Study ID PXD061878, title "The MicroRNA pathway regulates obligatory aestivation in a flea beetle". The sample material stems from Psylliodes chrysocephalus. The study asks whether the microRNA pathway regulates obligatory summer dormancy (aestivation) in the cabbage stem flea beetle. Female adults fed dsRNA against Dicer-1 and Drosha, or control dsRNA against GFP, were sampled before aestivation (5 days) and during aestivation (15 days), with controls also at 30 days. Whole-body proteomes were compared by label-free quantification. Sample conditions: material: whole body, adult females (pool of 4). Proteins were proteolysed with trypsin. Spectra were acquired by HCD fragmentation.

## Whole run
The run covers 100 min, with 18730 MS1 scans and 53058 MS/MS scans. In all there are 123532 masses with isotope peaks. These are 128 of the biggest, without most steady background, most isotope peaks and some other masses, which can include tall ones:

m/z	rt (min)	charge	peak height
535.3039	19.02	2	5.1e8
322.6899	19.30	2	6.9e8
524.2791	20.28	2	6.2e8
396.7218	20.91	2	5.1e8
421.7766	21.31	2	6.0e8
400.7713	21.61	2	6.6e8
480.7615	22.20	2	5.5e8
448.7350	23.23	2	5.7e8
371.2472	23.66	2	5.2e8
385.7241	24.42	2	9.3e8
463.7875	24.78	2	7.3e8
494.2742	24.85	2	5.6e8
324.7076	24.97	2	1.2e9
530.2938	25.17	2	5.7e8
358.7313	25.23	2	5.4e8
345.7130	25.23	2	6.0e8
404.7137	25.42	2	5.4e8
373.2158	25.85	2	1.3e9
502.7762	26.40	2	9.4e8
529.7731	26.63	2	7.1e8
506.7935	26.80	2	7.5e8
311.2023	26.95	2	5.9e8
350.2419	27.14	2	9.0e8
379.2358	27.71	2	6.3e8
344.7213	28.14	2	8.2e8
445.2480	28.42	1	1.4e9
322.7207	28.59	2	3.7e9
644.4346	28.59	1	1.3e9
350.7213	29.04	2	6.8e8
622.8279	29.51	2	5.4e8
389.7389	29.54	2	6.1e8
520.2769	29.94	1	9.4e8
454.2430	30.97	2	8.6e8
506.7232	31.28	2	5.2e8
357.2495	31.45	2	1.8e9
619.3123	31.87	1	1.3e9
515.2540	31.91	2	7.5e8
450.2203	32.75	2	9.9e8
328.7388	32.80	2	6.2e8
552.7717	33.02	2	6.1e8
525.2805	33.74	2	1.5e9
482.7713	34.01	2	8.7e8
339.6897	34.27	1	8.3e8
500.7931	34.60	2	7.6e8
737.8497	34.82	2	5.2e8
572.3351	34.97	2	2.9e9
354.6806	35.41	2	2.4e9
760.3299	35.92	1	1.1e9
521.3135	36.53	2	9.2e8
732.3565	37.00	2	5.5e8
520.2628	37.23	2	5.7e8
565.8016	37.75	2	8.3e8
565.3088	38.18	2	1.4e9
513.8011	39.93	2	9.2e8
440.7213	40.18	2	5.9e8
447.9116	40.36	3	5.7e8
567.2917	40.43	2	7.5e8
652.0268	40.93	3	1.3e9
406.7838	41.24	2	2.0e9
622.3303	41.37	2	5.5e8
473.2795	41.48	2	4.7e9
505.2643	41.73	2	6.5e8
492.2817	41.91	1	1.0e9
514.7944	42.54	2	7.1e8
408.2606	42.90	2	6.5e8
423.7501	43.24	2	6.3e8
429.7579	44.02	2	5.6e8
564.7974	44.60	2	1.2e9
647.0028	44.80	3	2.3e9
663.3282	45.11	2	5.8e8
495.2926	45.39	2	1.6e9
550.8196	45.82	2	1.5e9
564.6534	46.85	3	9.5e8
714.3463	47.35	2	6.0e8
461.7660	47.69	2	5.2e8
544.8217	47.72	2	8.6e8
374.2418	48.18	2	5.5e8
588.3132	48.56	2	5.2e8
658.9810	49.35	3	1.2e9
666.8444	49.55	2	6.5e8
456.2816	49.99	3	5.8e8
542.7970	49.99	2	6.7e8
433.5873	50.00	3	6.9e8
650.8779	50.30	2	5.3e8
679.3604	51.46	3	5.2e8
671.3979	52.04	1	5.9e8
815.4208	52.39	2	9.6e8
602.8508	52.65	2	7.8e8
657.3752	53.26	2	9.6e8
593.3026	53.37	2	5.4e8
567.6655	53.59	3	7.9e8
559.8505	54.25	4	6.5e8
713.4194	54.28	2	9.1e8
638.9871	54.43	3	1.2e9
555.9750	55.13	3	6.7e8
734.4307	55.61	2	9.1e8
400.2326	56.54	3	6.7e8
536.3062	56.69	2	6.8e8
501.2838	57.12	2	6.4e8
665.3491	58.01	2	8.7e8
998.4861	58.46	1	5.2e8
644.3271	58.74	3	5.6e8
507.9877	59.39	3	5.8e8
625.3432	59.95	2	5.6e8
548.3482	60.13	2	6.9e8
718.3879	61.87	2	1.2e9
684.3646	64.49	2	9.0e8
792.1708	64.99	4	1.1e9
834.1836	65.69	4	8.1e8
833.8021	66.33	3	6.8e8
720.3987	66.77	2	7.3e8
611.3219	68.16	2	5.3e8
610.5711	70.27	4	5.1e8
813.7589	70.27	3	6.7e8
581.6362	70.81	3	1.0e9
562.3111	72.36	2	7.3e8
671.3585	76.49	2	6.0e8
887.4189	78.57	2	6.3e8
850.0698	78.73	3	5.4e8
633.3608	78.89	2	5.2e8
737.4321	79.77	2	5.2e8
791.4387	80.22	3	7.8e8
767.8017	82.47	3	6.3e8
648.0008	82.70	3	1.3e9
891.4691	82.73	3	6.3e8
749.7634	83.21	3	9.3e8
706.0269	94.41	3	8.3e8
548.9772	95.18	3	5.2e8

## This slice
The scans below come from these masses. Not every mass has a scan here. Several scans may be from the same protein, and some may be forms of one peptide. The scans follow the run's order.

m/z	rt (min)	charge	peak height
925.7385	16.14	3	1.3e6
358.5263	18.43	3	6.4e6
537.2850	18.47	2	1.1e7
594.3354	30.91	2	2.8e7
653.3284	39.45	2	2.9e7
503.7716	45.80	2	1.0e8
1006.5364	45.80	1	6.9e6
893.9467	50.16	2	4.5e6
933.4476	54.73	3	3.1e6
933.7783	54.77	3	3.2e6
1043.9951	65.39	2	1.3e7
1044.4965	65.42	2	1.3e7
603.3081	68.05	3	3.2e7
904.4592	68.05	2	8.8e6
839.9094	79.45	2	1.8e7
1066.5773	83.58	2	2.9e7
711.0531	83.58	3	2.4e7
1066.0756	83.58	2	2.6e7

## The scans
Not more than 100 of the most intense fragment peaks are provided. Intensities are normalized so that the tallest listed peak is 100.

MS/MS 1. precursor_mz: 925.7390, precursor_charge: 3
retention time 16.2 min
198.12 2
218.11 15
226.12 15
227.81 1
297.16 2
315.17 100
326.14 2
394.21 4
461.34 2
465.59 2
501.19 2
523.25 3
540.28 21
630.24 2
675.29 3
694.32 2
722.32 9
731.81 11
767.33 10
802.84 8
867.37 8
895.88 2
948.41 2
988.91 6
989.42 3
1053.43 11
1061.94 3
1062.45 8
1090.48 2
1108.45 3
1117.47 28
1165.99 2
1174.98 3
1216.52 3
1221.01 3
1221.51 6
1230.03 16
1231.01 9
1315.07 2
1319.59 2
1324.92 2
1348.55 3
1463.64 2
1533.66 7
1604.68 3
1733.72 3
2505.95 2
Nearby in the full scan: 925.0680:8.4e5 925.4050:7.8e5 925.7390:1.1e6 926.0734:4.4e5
Marked peaks: 315.17 y3, 1117.47 b23 2+, 540.28 y5, 1230.03 b25 2+, 218.11 y2, 226.12 internal QP, 1053.43 b22 2+, 731.81 b15 2+, 767.33 b16 2+, 722.32 b7, 802.84 b17 2+, 867.37 b18 2+, 1533.66 b16, 1221.51 b25-NH3 2+, 988.91 b21 2+, 394.21 internal PQPA, 1108.45 b23-H2O 2+, 1348.55 b13, 1604.68 b17, 1733.72 b18, 1221.01 b25-H2O 2+, 523.25 y5-NH3, 895.88 b19 2+, 198.12 internal QP-CO, 1090.48 b11, 297.16 y3-H2O, 326.14 b3, 694.32 a7, 1165.99 b24 2+, 948.41 b9
ID: STHSTAHPEAAEEGGAAEGGEEQPQPAQ at M+2
Estimated confidence: very strong
Protein: c-Myc-binding protein (PSYICH_LOCUS14790, A0A9P0D822)

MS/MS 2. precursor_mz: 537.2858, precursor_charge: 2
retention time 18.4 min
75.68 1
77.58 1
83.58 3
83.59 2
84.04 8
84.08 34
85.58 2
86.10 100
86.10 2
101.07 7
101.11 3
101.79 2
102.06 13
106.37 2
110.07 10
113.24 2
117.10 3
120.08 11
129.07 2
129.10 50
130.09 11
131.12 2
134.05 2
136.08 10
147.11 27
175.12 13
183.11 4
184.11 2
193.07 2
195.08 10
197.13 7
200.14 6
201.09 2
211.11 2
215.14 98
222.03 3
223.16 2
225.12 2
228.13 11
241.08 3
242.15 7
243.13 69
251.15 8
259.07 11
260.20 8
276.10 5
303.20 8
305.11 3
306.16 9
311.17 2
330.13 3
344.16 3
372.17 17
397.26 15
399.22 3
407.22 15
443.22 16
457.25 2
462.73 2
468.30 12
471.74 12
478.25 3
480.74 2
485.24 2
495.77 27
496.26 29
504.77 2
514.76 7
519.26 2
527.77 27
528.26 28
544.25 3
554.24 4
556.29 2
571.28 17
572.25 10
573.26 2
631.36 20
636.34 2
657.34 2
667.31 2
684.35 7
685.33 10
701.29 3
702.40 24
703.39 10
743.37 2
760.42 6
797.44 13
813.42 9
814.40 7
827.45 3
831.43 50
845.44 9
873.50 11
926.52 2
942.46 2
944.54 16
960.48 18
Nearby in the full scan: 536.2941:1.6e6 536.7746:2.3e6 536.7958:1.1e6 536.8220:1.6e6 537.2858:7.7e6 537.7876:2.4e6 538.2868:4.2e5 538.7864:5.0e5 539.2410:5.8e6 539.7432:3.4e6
Marked peaks: 86.10 immonium L/I, 215.14 a2, 243.13 b2, 129.10 y1-H2O, 831.43 y7, 84.08 immonium K-NH3, 147.11 y1, 702.40 y6, 631.36 y5, 960.48 y8, 372.17 internal YAH, 443.22 b4, 407.22 y7-H2O 2+, 397.26 y3, 102.06 immonium E, 468.30 y4, 471.74 y8-H2O 2+, 130.09 y1-NH3, 136.08 immonium Y, 110.07 immonium H, 813.42 y7-H2O, 260.20 y2, 251.15 internal HI, 84.04 immonium E-H2O, 101.11 immonium K, 330.13 internal EEA, 223.16 internal HI-CO, 201.09 internal EA, 225.12 b2-H2O
ID: LEEAYAHIK
Estimated confidence: very strong
Protein: c-Myc-binding protein (PSYICH_LOCUS14790, A0A9P0D822)
Probably mixed in: KALQSLEGVK (2+, m/z 536.82): 200.14 b2, 303.20 y3, 760.42 y7, 873.50 y8, 926.52 b9, 944.54 y9

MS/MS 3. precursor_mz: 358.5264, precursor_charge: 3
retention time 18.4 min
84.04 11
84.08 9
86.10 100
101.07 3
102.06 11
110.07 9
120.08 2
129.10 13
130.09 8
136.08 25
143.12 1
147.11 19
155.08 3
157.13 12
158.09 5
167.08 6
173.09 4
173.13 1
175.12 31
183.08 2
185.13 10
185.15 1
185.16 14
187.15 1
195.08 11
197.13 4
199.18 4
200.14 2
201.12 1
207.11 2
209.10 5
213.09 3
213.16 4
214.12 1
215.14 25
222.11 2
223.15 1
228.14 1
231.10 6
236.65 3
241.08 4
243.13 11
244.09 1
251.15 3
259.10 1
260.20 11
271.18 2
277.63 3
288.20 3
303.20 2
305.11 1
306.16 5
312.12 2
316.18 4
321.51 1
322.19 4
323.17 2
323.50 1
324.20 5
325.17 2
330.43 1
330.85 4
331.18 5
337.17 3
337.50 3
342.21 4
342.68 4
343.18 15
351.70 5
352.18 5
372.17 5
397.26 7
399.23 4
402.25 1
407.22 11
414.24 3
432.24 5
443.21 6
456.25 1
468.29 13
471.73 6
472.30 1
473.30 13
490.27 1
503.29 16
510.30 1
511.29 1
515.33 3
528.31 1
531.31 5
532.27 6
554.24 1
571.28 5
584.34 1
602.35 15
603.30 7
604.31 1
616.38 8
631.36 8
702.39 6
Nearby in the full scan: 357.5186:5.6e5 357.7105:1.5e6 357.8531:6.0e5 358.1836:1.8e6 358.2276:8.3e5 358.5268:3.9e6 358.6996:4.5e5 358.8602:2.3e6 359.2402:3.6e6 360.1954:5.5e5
The same neutral mass as scan 2, in a different charge state and at about the same time. The peaks in common include scan 2's b2, b4, y1, y2, y3, y4, y5 and y6.
Marked peaks: 86.10 immonium L/I, 136.08 immonium Y, 215.14 a2, 147.11 y1, 468.29 y4, 129.10 y1-H2O, 243.13 b2, 260.20 y2, 84.04 immonium E-H2O, 102.06 immonium E, 407.22 y7-H2O 2+, 84.08 immonium K-NH3, 110.07 immonium H, 130.09 y1-NH3, 631.36 y5, 397.26 y3, 702.39 y6, 471.73 y8-H2O 2+, 443.21 b4, 372.17 internal YAH, 351.70 y6 2+, 209.10 internal AH, 316.18 y5 2+, 322.19 internal AHI, 251.15 internal HI, 223.15 internal HI-CO
ID: LEEAYAHIK
Estimated confidence: very strong
Protein: c-Myc-binding protein (PSYICH_LOCUS14790, A0A9P0D822)

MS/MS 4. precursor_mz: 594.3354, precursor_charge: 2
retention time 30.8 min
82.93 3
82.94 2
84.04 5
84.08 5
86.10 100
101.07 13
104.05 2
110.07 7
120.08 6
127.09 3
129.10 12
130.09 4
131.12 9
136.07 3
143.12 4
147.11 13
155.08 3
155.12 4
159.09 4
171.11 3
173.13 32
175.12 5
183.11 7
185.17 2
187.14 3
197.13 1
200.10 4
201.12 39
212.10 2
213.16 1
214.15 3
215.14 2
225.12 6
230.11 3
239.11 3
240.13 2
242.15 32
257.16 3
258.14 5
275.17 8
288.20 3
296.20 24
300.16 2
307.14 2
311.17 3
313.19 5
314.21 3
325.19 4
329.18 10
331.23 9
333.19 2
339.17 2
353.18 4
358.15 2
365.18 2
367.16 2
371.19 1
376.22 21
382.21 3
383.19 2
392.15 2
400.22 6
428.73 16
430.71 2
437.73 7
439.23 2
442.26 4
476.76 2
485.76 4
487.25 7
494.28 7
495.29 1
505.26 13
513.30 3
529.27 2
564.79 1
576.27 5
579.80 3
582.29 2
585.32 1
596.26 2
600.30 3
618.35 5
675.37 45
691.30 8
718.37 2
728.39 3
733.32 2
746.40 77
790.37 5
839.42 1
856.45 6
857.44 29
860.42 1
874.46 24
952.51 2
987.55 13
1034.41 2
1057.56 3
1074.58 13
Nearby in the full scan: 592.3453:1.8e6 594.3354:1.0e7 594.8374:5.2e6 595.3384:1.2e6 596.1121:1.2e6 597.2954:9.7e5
Marked peaks: 86.10 immonium L/I, 746.40 y7, 675.37 y6, 201.12 b2, 242.15 internal LQ, 173.13 a2, 857.44 y8-NH3, 874.46 y8, 296.20 b3-H2O, 376.22 y3, 428.73 y8-H2O 2+, 101.07 immonium Q, 987.55 y9, 1074.58 y10, 505.26 y4, 147.11 y1, 129.10 y1-H2O, 329.18 y6-H2O 2+, 275.17 y2, 183.11 b2-H2O, 494.28 y9 2+, 437.73 y8 2+, 487.25 y4-H2O, 400.22 internal SLQA, 856.45 y8-H2O, 258.14 y2-NH3, 313.19 internal LQA, 84.08 immonium K-NH3, 84.04 immonium E-H2O, 618.35 y5, 130.09 y1-NH3, 442.26 b4, 485.76 y9-NH3 2+, 143.12 internal GL-CO, 200.10 internal QA, 1057.56 y10-NH3, 728.39 y7-H2O, 257.16 y2-H2O, 513.30 b5, 214.15 internal LQ-CO, 314.21 b3, 230.11 internal TQ, 171.11 internal GL, 300.16 internal GLE, 212.10 internal TQ-H2O, 495.29 b5-H2O, 585.32 parent-H2O 2+, 371.19 internal AGLE
ID: LSLQAGLETQK
Estimated confidence: very strong
Protein: c-Myc-binding protein (PSYICH_LOCUS14790, A0A9P0D822)

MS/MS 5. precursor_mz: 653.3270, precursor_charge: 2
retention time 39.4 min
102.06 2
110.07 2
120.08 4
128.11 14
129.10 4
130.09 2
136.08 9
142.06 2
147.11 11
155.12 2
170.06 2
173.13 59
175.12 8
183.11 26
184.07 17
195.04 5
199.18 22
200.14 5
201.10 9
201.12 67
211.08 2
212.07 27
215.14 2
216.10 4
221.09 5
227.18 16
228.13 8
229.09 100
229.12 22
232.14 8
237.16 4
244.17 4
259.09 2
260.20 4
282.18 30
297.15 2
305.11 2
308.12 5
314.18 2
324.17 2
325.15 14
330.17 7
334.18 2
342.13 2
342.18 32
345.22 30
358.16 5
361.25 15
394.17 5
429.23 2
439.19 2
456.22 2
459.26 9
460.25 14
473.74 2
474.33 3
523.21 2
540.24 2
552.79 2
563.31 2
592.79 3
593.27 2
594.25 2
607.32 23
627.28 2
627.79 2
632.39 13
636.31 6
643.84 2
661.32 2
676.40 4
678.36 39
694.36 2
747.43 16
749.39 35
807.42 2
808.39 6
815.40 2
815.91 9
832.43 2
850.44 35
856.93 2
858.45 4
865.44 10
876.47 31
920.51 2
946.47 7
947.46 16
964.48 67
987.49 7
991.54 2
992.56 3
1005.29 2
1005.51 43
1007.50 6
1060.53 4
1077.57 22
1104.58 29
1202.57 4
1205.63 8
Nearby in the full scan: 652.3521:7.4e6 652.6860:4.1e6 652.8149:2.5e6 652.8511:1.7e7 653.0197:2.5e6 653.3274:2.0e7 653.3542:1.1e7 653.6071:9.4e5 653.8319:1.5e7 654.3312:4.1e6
Marked peaks: 229.09 b2, 964.48 y9, 678.36 y6, 749.39 y7, 850.44 y8, 342.18 b3, 345.22 y3, 212.07 b2-NH3, 607.32 y5, 229.12 internal DL, 1077.57 y10, 947.46 y9-NH3, 325.15 b3-NH3, 460.25 y4, 201.10 a2, 232.14 y2, 175.12 y1, 228.13 internal NL, 946.47 y9-H2O, 200.14 internal NL-CO, 1060.53 y10-NH3, 120.08 immonium F, 216.10 internal NT, 473.74 y9-H2O 2+, 439.19 b4-NH3, 832.43 y8-H2O, 211.08 b2-H2O, 314.18 a3, 540.24 b5-NH3, 324.17 b3-H2O, 456.22 b4
ID: NNLNTAAFDLGR
Estimated confidence: strong
Protein: Carboxylic ester hydrolase (PSYICH_LOCUS13984, A0A9P0D9K3)
Probably mixed in: VTVEEDGTITIK (2+, m/z 652.85): 147.11 y1, 201.12 b2, 260.20 y2, 361.25 y3, 429.23 b4, 474.33 y4, 632.39 y6, 747.43 y7, 876.47 y8, 1005.51 y9, 1104.58 y10, 1205.63 y11

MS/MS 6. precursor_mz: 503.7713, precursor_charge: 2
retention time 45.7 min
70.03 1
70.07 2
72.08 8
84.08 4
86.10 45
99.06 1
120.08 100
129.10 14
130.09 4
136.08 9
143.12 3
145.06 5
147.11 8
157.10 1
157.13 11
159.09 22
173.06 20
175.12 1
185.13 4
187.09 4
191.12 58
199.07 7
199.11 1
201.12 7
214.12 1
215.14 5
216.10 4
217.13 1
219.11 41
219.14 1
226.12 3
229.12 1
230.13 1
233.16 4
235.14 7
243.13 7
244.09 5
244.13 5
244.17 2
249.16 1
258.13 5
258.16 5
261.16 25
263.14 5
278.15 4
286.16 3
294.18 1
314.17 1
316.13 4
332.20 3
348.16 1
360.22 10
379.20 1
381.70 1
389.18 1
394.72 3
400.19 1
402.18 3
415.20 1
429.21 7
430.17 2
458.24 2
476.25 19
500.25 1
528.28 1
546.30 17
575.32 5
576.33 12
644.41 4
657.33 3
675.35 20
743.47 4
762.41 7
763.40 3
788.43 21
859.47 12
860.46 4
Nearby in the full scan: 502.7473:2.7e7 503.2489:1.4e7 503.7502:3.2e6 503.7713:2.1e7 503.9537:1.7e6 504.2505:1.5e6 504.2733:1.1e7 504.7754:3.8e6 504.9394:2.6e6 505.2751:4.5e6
Marked peaks: 120.08 immonium F, 191.12 a2, 86.10 immonium L/I, 219.11 b2, 261.16 y2, 159.09 immonium W, 788.43 y6, 675.35 y5, 546.30 y4, 129.10 y1-H2O, 859.47 y7, 157.13 internal AI-CO, 360.22 y3, 72.08 immonium V, 147.11 y1, 243.13 internal IE, 429.21 internal IEW, 244.13 y2-NH3, 215.14 internal IE-CO, 185.13 internal AI, 130.09 y1-NH3, 84.08 immonium K-NH3, 316.13 internal EW, 394.72 y6 2+, 332.20 b3, 286.16 internal WV, 657.33 y5-H2O, 314.17 internal AIE, 500.25 internal AIEW, 415.20 internal EWV, 528.28 internal IEWV, 214.12 internal VN
ID: FAIEWVNK
Estimated confidence: very strong
Protein: Carboxylic ester hydrolase (PSYICH_LOCUS13984, A0A9P0D9K3)

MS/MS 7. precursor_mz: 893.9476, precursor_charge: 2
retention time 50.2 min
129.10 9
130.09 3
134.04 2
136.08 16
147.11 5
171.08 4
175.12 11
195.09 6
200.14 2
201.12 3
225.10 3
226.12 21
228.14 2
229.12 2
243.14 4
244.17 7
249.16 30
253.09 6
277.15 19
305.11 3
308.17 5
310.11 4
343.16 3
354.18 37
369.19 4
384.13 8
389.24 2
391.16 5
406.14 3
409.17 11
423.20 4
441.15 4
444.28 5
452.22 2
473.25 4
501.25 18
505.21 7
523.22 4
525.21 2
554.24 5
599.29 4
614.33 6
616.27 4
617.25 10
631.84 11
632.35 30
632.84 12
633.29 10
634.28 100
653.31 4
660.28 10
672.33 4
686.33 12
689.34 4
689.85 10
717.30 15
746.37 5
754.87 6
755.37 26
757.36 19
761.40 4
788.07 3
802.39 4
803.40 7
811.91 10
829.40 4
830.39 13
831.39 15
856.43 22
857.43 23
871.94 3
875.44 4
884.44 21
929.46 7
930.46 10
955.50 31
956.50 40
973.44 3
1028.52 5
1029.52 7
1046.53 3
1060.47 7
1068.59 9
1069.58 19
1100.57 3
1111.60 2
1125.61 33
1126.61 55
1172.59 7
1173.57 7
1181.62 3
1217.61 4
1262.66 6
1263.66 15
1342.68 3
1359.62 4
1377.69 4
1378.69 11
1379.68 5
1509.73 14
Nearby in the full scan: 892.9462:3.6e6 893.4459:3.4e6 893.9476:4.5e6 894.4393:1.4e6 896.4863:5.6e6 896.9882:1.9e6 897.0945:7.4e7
Marked peaks: 1126.61 y10 isotope, 956.50 y8 isotope, 1125.61 y10, 955.50 y8, 249.16 a2, 755.37 y13 2+ isotope, 857.43 y7 isotope, 856.43 y7, 884.44 parent-NH3 2+, 277.15 b2, 1069.58 y9 isotope, 757.36 y6, 136.08 immonium Y, 831.39 b7 isotope, 717.30 b6, 1263.66 y11 isotope, 830.39 b7, 686.33 y5, 1378.69 y12 isotope, 175.12 y1, 631.84 y11 2+, 660.28 b5, 930.46 b8 isotope, 1068.59 y9, 384.13 internal MDH, 929.46 b8, 803.40 a7 isotope, 505.21 b4-H2O, 1029.52 b9 isotope, 754.87 y13 2+, 1262.66 y11, 308.17 internal HGI, 746.37 y13-NH3 2+, 1028.52 b9, 802.39 a7, 441.15 internal MDHG, 1377.69 y12, 599.29 y4, 310.11 internal DHG, 423.20 internal DHGI, 523.22 b4, 452.22 y3
ID: YIMDHGIVVASFNYR at M+2
Estimated confidence: very strong
Protein: Carboxylic ester hydrolase (PSYICH_LOCUS13984, A0A9P0D9K3)

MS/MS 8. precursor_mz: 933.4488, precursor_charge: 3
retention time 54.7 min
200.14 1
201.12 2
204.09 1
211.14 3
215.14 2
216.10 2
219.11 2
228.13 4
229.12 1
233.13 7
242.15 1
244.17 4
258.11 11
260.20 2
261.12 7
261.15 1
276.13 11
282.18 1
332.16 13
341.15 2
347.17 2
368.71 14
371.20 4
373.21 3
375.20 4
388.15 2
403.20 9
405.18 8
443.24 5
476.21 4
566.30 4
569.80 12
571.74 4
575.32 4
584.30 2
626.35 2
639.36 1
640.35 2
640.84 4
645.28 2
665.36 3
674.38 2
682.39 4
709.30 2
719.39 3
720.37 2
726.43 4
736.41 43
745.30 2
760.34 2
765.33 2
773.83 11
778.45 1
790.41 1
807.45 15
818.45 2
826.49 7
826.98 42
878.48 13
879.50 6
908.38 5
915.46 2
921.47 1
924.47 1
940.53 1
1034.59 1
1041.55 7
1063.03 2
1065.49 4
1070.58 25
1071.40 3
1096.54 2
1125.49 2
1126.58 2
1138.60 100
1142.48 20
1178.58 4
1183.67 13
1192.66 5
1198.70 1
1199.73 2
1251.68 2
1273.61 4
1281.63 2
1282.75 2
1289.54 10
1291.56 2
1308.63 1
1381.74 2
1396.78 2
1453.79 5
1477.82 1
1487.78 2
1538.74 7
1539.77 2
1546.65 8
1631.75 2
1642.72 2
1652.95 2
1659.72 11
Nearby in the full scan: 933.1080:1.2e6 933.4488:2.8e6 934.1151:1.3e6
Marked peaks: 1138.60 y11, 736.41 y7, 1142.48 b10, 807.45 y8, 368.71 y7 2+, 332.16 internal PYA, 878.48 y9, 569.80 y11 2+, 258.11 internal QE, 276.13 internal FQ, 1659.72 b14, 773.83 b13 2+, 1289.54 b11, 403.20 internal PYAA, 1546.65 b13, 405.18 internal FQE, 233.13 internal PY-CO, 261.12 internal PY, 1041.55 y10, 443.24 y4, 908.38 b8, 571.74 b10 2+, 371.20 internal QEI, 476.21 internal AFQE, 211.14 internal IP, 719.39 y7-NH3, 347.17 internal AFQ, 1251.68 y12, 745.30 b7, 709.30 b12 2+, 1642.72 b14-NH3, 645.28 b11 2+, 626.35 y12 2+, 219.11 internal AF, 639.36 y6, 790.41 y8-NH3
ID: KSENGNDYYAFQEIPYAAPPVGPNR at M+1
Estimated confidence: very strong
Protein: Carboxylic ester hydrolase (PSYICH_LOCUS13984, A0A9P0D9K3)

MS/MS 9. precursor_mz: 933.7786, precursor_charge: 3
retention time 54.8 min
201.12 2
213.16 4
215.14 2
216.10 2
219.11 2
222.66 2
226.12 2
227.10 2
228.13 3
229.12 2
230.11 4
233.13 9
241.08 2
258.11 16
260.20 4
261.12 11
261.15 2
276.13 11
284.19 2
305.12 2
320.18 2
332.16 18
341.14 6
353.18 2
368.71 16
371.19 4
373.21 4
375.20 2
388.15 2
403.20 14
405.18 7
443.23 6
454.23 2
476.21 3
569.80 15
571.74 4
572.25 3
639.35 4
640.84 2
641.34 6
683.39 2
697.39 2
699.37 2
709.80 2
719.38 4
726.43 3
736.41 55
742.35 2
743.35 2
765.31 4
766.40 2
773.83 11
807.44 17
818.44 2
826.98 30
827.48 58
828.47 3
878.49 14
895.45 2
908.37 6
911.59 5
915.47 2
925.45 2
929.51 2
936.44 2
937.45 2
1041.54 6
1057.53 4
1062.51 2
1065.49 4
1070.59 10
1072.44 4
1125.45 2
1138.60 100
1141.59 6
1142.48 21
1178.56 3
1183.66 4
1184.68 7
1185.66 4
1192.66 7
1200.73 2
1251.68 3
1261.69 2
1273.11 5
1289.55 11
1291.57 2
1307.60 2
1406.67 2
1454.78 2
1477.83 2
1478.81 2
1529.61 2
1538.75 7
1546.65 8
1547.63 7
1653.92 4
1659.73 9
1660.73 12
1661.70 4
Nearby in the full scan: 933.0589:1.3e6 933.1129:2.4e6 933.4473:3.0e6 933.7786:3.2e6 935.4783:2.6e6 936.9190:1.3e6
Marked peaks: 1138.60 y11, 736.41 y7, 1142.48 b10, 332.16 internal PYA, 807.44 y8, 258.11 internal QE, 368.71 y7 2+, 569.80 y11 2+, 403.20 internal PYAA, 878.49 y9, 1660.73 b14 isotope, 1289.55 b11, 276.13 internal FQ, 261.12 internal PY, 773.83 b13 2+, 233.13 internal PY-CO, 1659.73 b14, 1546.65 b13, 405.18 internal FQE, 1041.54 y10, 443.23 y4, 908.37 b8, 571.74 b10 2+, 765.31 b13-NH3 2+, 719.38 y7-NH3, 639.35 y6, 230.11 b4 2+, 371.19 internal QEI, 1251.68 y12, 388.15 internal SENG, 353.18 internal QEI-H2O, 219.11 internal AF, 320.18 y6 2+, 1125.45 b10-NH3, 1529.61 b13-NH3
ID: KSENGNDYYAFQEIPYAAPPVGPNR at M+2
Estimated confidence: strong
Protein: Carboxylic ester hydrolase (PSYICH_LOCUS13984, A0A9P0D9K3)

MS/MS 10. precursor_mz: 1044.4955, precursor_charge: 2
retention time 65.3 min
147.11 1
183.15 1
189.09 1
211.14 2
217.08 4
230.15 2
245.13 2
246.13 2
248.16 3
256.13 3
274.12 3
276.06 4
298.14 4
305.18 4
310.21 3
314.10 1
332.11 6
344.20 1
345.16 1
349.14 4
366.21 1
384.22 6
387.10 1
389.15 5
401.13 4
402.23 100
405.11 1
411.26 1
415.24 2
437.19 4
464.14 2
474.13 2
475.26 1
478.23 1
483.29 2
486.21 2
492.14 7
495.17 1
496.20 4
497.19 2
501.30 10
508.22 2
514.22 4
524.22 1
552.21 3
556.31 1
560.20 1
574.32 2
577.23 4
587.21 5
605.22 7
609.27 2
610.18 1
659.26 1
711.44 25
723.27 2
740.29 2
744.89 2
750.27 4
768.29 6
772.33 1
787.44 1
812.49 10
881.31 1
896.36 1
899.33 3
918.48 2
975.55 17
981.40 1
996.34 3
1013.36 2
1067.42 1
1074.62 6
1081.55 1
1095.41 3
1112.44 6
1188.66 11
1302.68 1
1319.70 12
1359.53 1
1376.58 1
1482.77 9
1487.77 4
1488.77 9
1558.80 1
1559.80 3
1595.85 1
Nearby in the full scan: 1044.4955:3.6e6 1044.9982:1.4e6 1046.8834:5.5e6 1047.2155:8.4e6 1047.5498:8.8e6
Marked peaks: 402.23 y4, 711.44 y7, 975.55 y9, 1319.70 y12, 1188.66 y11, 501.30 y5, 812.49 y8, 1482.77 y13, 492.14 b4, 605.22 b5, 1074.62 y10, 1112.44 b9, 384.22 y4-H2O, 332.11 b3, 768.29 b6, 389.15 internal DC[+57.0215]L, 587.21 b5-H2O, 276.06 internal DC[+57.0215], 577.23 a5, 217.08 b2, 437.19 internal C[+57.0215]LY, 305.18 y3, 750.27 b6-H2O, 996.34 b8-NH3, 256.13 internal PGT, 552.21 internal DC[+57.0215]LY, 1095.41 b9-NH3, 310.21 internal PIV, 248.16 y2, 899.33 b7, 740.29 a6, 474.13 b4-H2O, 211.14 internal PI, 464.14 a4, 483.29 y5-H2O, 230.15 y2-H2O, 508.22 internal YMNV, 1013.36 b8, 147.11 y1, 405.11 internal EDC[+57.0215], 387.10 internal EDC[+57.0215]-H2O, 1595.85 y14, 345.16 internal MNV, 411.26 internal TPIV, 314.10 b3-H2O, 183.15 internal PI-CO, 189.09 a2, 475.26 internal YTPI, 1359.53 b11-NH3, 1302.68 y12-NH3
ID: SEDC[+57.0215]LYMNVYTPIVPGTK at M+1
Estimated confidence: very strong
Protein: Carboxylic ester hydrolase (PSYICH_LOCUS13984, A0A9P0D9K3)

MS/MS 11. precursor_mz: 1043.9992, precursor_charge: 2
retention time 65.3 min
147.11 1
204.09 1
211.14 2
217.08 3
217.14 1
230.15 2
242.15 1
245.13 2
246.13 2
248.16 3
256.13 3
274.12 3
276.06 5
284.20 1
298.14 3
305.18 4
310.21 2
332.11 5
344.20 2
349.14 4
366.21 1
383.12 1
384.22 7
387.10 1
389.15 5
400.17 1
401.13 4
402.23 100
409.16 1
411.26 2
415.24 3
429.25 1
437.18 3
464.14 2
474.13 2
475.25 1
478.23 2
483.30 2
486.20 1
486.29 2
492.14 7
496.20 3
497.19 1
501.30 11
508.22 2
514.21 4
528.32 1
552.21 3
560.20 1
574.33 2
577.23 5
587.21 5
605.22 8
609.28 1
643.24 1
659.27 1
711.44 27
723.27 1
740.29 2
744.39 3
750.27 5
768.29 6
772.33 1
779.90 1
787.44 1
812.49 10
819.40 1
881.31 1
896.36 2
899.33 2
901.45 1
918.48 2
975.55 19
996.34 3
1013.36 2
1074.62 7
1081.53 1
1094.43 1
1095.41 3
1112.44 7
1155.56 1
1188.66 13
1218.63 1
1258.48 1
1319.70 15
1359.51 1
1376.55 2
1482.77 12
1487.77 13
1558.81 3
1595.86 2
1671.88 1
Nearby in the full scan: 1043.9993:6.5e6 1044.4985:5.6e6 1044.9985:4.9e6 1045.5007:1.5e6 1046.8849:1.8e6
Marked peaks: 402.23 y4, 711.44 y7, 975.55 y9, 1319.70 y12, 1188.66 y11, 1482.77 y13, 501.30 y5, 812.49 y8, 605.22 b5, 1112.44 b9, 492.14 b4, 384.22 y4-H2O, 1074.62 y10, 768.29 b6, 332.11 b3, 389.15 internal DC[+57.0215]L, 276.06 internal DC[+57.0215], 587.21 b5-H2O, 750.27 b6-H2O, 577.23 a5, 305.18 y3, 996.34 b8-NH3, 256.13 internal PGT, 437.18 internal C[+57.0215]LY, 217.08 b2, 1095.41 b9-NH3, 552.21 internal DC[+57.0215]LY, 248.16 y2, 474.13 b4-H2O, 740.29 a6, 899.33 b7, 310.21 internal PIV, 211.14 internal PI, 508.22 internal YMNV, 1595.86 y14, 464.14 a4, 1013.36 b8, 1376.55 b11, 478.23 internal NVYT, 483.30 y5-H2O, 230.15 y2-H2O, 411.26 internal TPIV, 881.31 b7-H2O, 1094.43 b9-H2O, 147.11 y1, 475.25 internal YTPI, 1359.51 b11-NH3, 1258.48 b10-NH3
ID: SEDC[+57.0215]LYMNVYTPIVPGTK
Estimated confidence: very strong
Protein: Carboxylic ester hydrolase (PSYICH_LOCUS13984, A0A9P0D9K3)

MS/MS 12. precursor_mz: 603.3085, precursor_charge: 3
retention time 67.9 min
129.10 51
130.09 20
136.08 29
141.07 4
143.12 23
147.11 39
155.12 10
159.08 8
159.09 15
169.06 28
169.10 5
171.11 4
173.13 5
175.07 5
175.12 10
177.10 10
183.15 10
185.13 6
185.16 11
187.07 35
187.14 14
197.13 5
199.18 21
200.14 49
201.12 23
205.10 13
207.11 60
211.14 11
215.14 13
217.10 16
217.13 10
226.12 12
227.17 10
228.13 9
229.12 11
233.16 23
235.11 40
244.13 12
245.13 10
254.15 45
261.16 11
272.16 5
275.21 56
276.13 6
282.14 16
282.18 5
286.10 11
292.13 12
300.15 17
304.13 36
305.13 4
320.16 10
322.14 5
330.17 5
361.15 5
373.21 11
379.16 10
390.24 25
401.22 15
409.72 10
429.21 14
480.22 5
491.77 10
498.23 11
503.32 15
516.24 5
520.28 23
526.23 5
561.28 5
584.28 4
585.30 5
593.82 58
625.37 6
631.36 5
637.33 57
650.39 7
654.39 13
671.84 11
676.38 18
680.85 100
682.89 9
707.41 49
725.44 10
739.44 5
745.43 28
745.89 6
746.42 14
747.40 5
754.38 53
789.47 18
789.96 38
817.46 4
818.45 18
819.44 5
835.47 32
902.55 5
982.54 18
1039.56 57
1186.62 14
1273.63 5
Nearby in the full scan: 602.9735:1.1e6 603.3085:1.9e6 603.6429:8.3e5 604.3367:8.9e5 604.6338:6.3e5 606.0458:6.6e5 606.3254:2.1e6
Marked peaks: 680.85 y12 2+, 207.11 internal FS-CO, 593.82 y10 2+, 637.33 y11 2+, 1039.56 y9, 275.21 y2, 754.38 y13 2+, 129.10 y1-H2O, 707.41 y6, 235.11 internal FS, 147.11 y1, 304.13 internal FSS-H2O, 187.07 b2, 835.47 y7, 169.06 b2-H2O, 390.24 y3, 201.12 internal ID-CO, 143.12 internal GI-CO, 233.16 internal IF-CO, 520.28 y9 2+, 130.09 y1-NH3, 818.45 y7-NH3, 982.54 y8, 300.15 b3, 217.10 internal FS-H2O, 282.14 b3-H2O, 503.32 y4, 429.21 b4-H2O, 1186.62 y10, 205.10 internal FG, 244.13 internal DK, 292.13 internal SFG, 671.84 y12-H2O 2+, 229.12 internal ID, 261.16 internal IF, 409.72 y7-NH3 2+, 177.10 internal FG-CO, 491.77 y8 2+, 379.16 internal SSFG, 159.08 a2, 650.39 y5, 276.13 internal FQ, 480.22 internal FGFQ, 516.24 b5-H2O, 585.30 y10-NH3 2+, 322.14 internal FSS, 175.07 internal SS, 272.16 a3, 171.11 internal GI, 817.46 y7-H2O
ID: EGIFSSFGFQGFIDKK at M+1
Estimated confidence: very strong
Protein: Carboxylic ester hydrolase (PSYICH_LOCUS13984, A0A9P0D9K3)

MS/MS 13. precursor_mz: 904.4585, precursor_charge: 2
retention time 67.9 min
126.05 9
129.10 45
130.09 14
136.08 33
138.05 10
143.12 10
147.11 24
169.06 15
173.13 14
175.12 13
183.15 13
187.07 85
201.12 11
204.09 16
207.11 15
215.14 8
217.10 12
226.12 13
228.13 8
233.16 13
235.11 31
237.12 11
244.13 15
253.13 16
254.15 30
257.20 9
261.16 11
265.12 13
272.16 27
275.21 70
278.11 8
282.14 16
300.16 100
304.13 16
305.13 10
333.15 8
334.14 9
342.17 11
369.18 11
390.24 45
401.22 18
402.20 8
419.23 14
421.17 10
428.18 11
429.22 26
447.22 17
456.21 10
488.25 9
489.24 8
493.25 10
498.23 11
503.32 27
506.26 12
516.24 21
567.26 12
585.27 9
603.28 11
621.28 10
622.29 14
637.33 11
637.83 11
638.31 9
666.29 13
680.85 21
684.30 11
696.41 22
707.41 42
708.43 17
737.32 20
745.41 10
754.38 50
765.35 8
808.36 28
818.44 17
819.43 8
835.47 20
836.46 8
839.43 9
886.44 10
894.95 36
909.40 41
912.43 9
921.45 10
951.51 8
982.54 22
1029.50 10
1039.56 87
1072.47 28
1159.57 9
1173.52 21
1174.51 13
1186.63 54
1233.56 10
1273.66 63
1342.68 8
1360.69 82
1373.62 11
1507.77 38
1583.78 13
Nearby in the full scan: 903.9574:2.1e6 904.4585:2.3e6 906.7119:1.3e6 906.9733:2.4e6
Marked peaks: 300.16 b3, 1039.56 y9, 187.07 b2, 1360.69 y12, 275.21 y2, 1273.66 y11, 1186.63 y10, 754.38 y13 2+, 129.10 y1-H2O, 390.24 y3, 707.41 y6, 1507.77 y13, 894.95 parent-H2O 2+, 235.11 internal FS, 272.16 a3, 503.32 y4, 429.22 b4-H2O, 147.11 y1, 982.54 y8, 680.85 y12 2+, 516.24 b5-H2O, 835.47 y7, 818.44 y7-NH3, 447.22 b4, 282.14 b3-H2O, 169.06 b2-H2O, 207.11 internal FS-CO, 244.13 internal DK, 130.09 y1-NH3, 419.23 a4, 233.16 internal IF-CO, 261.16 internal IF, 637.83 y11 2+ isotope, 637.33 y11 2+, 603.28 b6-H2O, 621.28 b6, 257.20 y2-H2O, 839.43 y15 2+, 333.15 internal GFQ, 1342.68 y12-H2O
ID: EGIFSSFGFQGFIDKK at M+1
Estimated confidence: very strong
Protein: Carboxylic ester hydrolase (PSYICH_LOCUS13984, A0A9P0D9K3)

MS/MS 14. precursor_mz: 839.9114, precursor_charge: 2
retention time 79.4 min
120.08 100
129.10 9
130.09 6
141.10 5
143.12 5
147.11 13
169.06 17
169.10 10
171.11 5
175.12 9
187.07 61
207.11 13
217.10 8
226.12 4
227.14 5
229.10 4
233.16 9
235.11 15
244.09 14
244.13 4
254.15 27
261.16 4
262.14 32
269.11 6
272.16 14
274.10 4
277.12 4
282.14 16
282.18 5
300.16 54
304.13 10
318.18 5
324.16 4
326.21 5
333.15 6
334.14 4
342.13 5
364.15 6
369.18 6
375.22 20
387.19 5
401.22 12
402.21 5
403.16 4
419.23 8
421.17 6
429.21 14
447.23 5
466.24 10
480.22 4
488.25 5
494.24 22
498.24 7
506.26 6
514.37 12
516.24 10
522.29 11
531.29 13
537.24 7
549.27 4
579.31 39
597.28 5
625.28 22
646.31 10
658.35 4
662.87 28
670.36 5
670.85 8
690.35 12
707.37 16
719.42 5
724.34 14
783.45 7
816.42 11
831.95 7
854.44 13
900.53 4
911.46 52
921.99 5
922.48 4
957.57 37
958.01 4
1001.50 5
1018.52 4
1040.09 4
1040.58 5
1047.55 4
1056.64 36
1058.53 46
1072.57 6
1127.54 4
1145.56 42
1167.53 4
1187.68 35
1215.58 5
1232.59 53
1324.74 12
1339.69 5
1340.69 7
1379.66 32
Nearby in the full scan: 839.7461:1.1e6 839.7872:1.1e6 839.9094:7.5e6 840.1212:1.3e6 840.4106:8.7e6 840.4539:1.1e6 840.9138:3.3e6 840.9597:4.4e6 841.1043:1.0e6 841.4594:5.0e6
Marked peaks: 120.08 immonium F, 187.07 b2, 300.16 b3, 1232.59 y11, 911.46 y8, 1058.53 y9, 1145.56 y10, 579.31 y5, 262.14 y2, 1379.66 y12, 375.22 y3, 169.06 b2-H2O, 707.37 y6, 282.14 b3-H2O, 235.11 internal FS, 272.16 a3, 429.21 b4-H2O, 207.11 internal FS-CO, 147.11 y1, 854.44 y7, 522.29 y4, 516.24 b5-H2O, 233.16 internal IF-CO, 129.10 y1-H2O, 217.10 internal FS-H2O, 419.23 a4, 130.09 y1-NH3, 333.15 internal GFQ, 171.11 internal GI, 143.12 internal GI-CO, 447.23 b4, 318.18 internal GIF, 261.16 internal IF, 480.22 internal FGFQ, 244.13 y2-H2O, 1127.54 y10-H2O
ID: EGIFSSFGFQGFIDK
Estimated confidence: very strong
Protein: Carboxylic ester hydrolase (PSYICH_LOCUS13984, A0A9P0D9K3)

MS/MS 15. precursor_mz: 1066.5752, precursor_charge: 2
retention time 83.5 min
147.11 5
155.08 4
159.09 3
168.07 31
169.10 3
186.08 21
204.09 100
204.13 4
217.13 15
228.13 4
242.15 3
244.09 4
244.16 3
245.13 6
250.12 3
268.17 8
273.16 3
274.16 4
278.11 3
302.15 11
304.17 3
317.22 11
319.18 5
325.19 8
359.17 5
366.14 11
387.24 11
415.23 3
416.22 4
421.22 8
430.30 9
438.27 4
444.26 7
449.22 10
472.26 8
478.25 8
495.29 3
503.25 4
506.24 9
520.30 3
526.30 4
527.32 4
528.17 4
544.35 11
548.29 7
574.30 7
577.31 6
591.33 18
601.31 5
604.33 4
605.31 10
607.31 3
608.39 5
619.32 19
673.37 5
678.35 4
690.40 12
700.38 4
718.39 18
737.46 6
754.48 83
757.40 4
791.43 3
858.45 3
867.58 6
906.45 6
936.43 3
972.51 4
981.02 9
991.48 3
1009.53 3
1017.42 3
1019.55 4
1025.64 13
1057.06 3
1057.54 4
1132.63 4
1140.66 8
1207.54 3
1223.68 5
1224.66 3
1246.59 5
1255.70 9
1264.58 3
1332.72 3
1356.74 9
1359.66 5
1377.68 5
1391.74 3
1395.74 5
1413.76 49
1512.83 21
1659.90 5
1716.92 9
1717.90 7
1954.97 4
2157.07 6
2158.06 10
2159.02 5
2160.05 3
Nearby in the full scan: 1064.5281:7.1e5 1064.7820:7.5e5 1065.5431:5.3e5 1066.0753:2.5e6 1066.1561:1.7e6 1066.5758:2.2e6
Marked peaks: 754.48 y7, 1413.76 y14, 1512.83 y15, 619.32 b6, 718.39 b7, 591.33 a6, 217.13 internal PF-CO, 1025.64 y10, 690.40 a7, 317.22 y3, 544.35 y5, 302.15 internal GPF, 387.24 a4, 605.31 internal PFGFVG, 449.22 internal PFGF, 1356.74 y13, 981.02 y19 2+, 1716.92 y17, 1255.70 y12, 430.30 y4, 268.17 b3, 325.19 internal PLN, 1140.66 y11, 472.26 b5, 444.26 a5, 548.29 internal PFGFV, 737.46 y7-NH3, 245.13 internal PF, 867.58 y8, 147.11 y1, 601.31 b6-H2O, 1659.90 y16, 1395.74 y14-H2O, 1377.68 b14, 1359.66 b14-H2O, 359.17 internal GPFG, 438.27 internal IPLN, 700.38 b7-H2O, 972.51 y19-NH3 2+, 757.40 b8-H2O, 155.08 internal GP, 228.13 internal LN, 527.32 y5-NH3, 495.29 internal PLNLG, 1264.58 b13, 858.45 b9-H2O, 991.48 b10, 304.17 internal GFV, 1009.53 y20 2+, 415.23 b4, 1057.06 parent-H2O 2+
ID: LGPFGFVGTDDGTIPLNLGLK at M+1
Estimated confidence: very strong
Protein: Carboxylic ester hydrolase (PSYICH_LOCUS13984, A0A9P0D9K3)

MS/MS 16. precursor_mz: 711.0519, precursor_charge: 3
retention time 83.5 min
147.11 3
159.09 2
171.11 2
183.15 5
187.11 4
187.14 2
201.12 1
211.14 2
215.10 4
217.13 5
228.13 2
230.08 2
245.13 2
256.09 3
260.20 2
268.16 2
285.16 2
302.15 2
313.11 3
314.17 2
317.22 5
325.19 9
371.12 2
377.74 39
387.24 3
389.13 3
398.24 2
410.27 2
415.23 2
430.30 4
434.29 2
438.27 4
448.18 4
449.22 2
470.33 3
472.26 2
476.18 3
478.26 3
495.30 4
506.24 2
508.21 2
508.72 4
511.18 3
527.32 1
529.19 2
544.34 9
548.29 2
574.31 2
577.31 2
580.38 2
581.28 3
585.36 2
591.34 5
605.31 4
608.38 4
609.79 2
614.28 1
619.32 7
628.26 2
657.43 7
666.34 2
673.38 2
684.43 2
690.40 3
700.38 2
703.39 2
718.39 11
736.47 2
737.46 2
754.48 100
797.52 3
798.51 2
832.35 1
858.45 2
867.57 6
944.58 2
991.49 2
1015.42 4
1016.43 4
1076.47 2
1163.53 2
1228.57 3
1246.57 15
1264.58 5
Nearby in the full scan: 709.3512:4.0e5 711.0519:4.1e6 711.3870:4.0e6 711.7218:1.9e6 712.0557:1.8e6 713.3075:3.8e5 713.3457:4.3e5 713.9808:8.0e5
Marked peaks: 754.48 y7, 377.74 y7 2+, 1246.57 b13-H2O, 718.39 b7, 544.34 y5, 325.19 internal PLN, 657.43 y6, 619.32 b6, 867.57 y8, 217.13 internal PF-CO, 183.15 internal IP-CO, 317.22 y3, 1264.58 b13, 605.31 internal PFGFVG, 495.30 internal PLNLG, 608.38 internal PLNLGL, 430.30 y4, 438.27 internal IPLN, 387.24 a4, 147.11 y1, 690.40 a7, 389.13 internal GTDD, 211.14 internal IP, 472.26 b5, 245.13 internal PF, 548.29 internal PFGFV, 415.23 b4, 268.16 b3, 302.15 internal GPF, 991.49 b10, 434.29 y8 2+, 449.22 internal PFGF, 285.16 internal NLG, 260.20 y2, 1163.53 b12, 228.13 internal LN, 700.38 b7-H2O, 737.46 y7-NH3, 171.11 b2, 398.24 internal LNLG, 858.45 b9-H2O, 527.32 y5-NH3
ID: LGPFGFVGTDDGTIPLNLGLK
Estimated confidence: very strong
Protein: Carboxylic ester hydrolase (PSYICH_LOCUS13984, A0A9P0D9K3)

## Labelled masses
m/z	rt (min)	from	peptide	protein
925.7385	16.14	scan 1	STHSTAHPEAAEEGGAAEGGEEQPQPAQ at M+2	c-Myc-binding protein (A0A9P0D822)
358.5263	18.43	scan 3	LEEAYAHIK	c-Myc-binding protein (A0A9P0D822)
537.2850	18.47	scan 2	LEEAYAHIK	c-Myc-binding protein (A0A9P0D822)
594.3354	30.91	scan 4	LSLQAGLETQK	c-Myc-binding protein (A0A9P0D822)
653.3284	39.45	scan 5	NNLNTAAFDLGR	Carboxylic ester hydrolase (A0A9P0D9K3)
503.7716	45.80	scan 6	FAIEWVNK	Carboxylic ester hydrolase (A0A9P0D9K3)
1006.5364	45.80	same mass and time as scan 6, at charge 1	FAIEWVNK	Carboxylic ester hydrolase (A0A9P0D9K3)
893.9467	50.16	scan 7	YIMDHGIVVASFNYR at M+2	Carboxylic ester hydrolase (A0A9P0D9K3)
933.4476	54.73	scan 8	KSENGNDYYAFQEIPYAAPPVGPNR at M+1	Carboxylic ester hydrolase (A0A9P0D9K3)
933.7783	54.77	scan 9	KSENGNDYYAFQEIPYAAPPVGPNR at M+2	Carboxylic ester hydrolase (A0A9P0D9K3)
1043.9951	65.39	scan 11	SEDC[+57.0215]LYMNVYTPIVPGTK	Carboxylic ester hydrolase (A0A9P0D9K3)
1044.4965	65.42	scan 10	SEDC[+57.0215]LYMNVYTPIVPGTK at M+1	Carboxylic ester hydrolase (A0A9P0D9K3)
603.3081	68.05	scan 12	EGIFSSFGFQGFIDKK at M+1	Carboxylic ester hydrolase (A0A9P0D9K3)
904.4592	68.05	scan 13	EGIFSSFGFQGFIDKK at M+1	Carboxylic ester hydrolase (A0A9P0D9K3)
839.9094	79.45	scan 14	EGIFSSFGFQGFIDK	Carboxylic ester hydrolase (A0A9P0D9K3)
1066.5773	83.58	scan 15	LGPFGFVGTDDGTIPLNLGLK at M+1	Carboxylic ester hydrolase (A0A9P0D9K3)
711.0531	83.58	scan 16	LGPFGFVGTDDGTIPLNLGLK	Carboxylic ester hydrolase (A0A9P0D9K3)
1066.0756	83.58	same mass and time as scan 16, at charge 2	LGPFGFVGTDDGTIPLNLGLK	Carboxylic ester hydrolase (A0A9P0D9K3)

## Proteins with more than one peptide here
- Scans 1, 2, 3 and 4: 3 peptides of c-Myc-binding protein (PSYICH_LOCUS14790, A0A9P0D822). These scans cover residues 55-65, 71-79 and 106-133 of its 133 residues.
- Scans 5, 6, 7, 8, 9, 10, 11, 12, 13, 14, 15 and 16: 8 peptides of Carboxylic ester hydrolase (PSYICH_LOCUS13984, A0A9P0D9K3). These scans cover residues 39-63, 99-116, 145-180, 184-191, 247-258 and 298-313 of its 543 residues.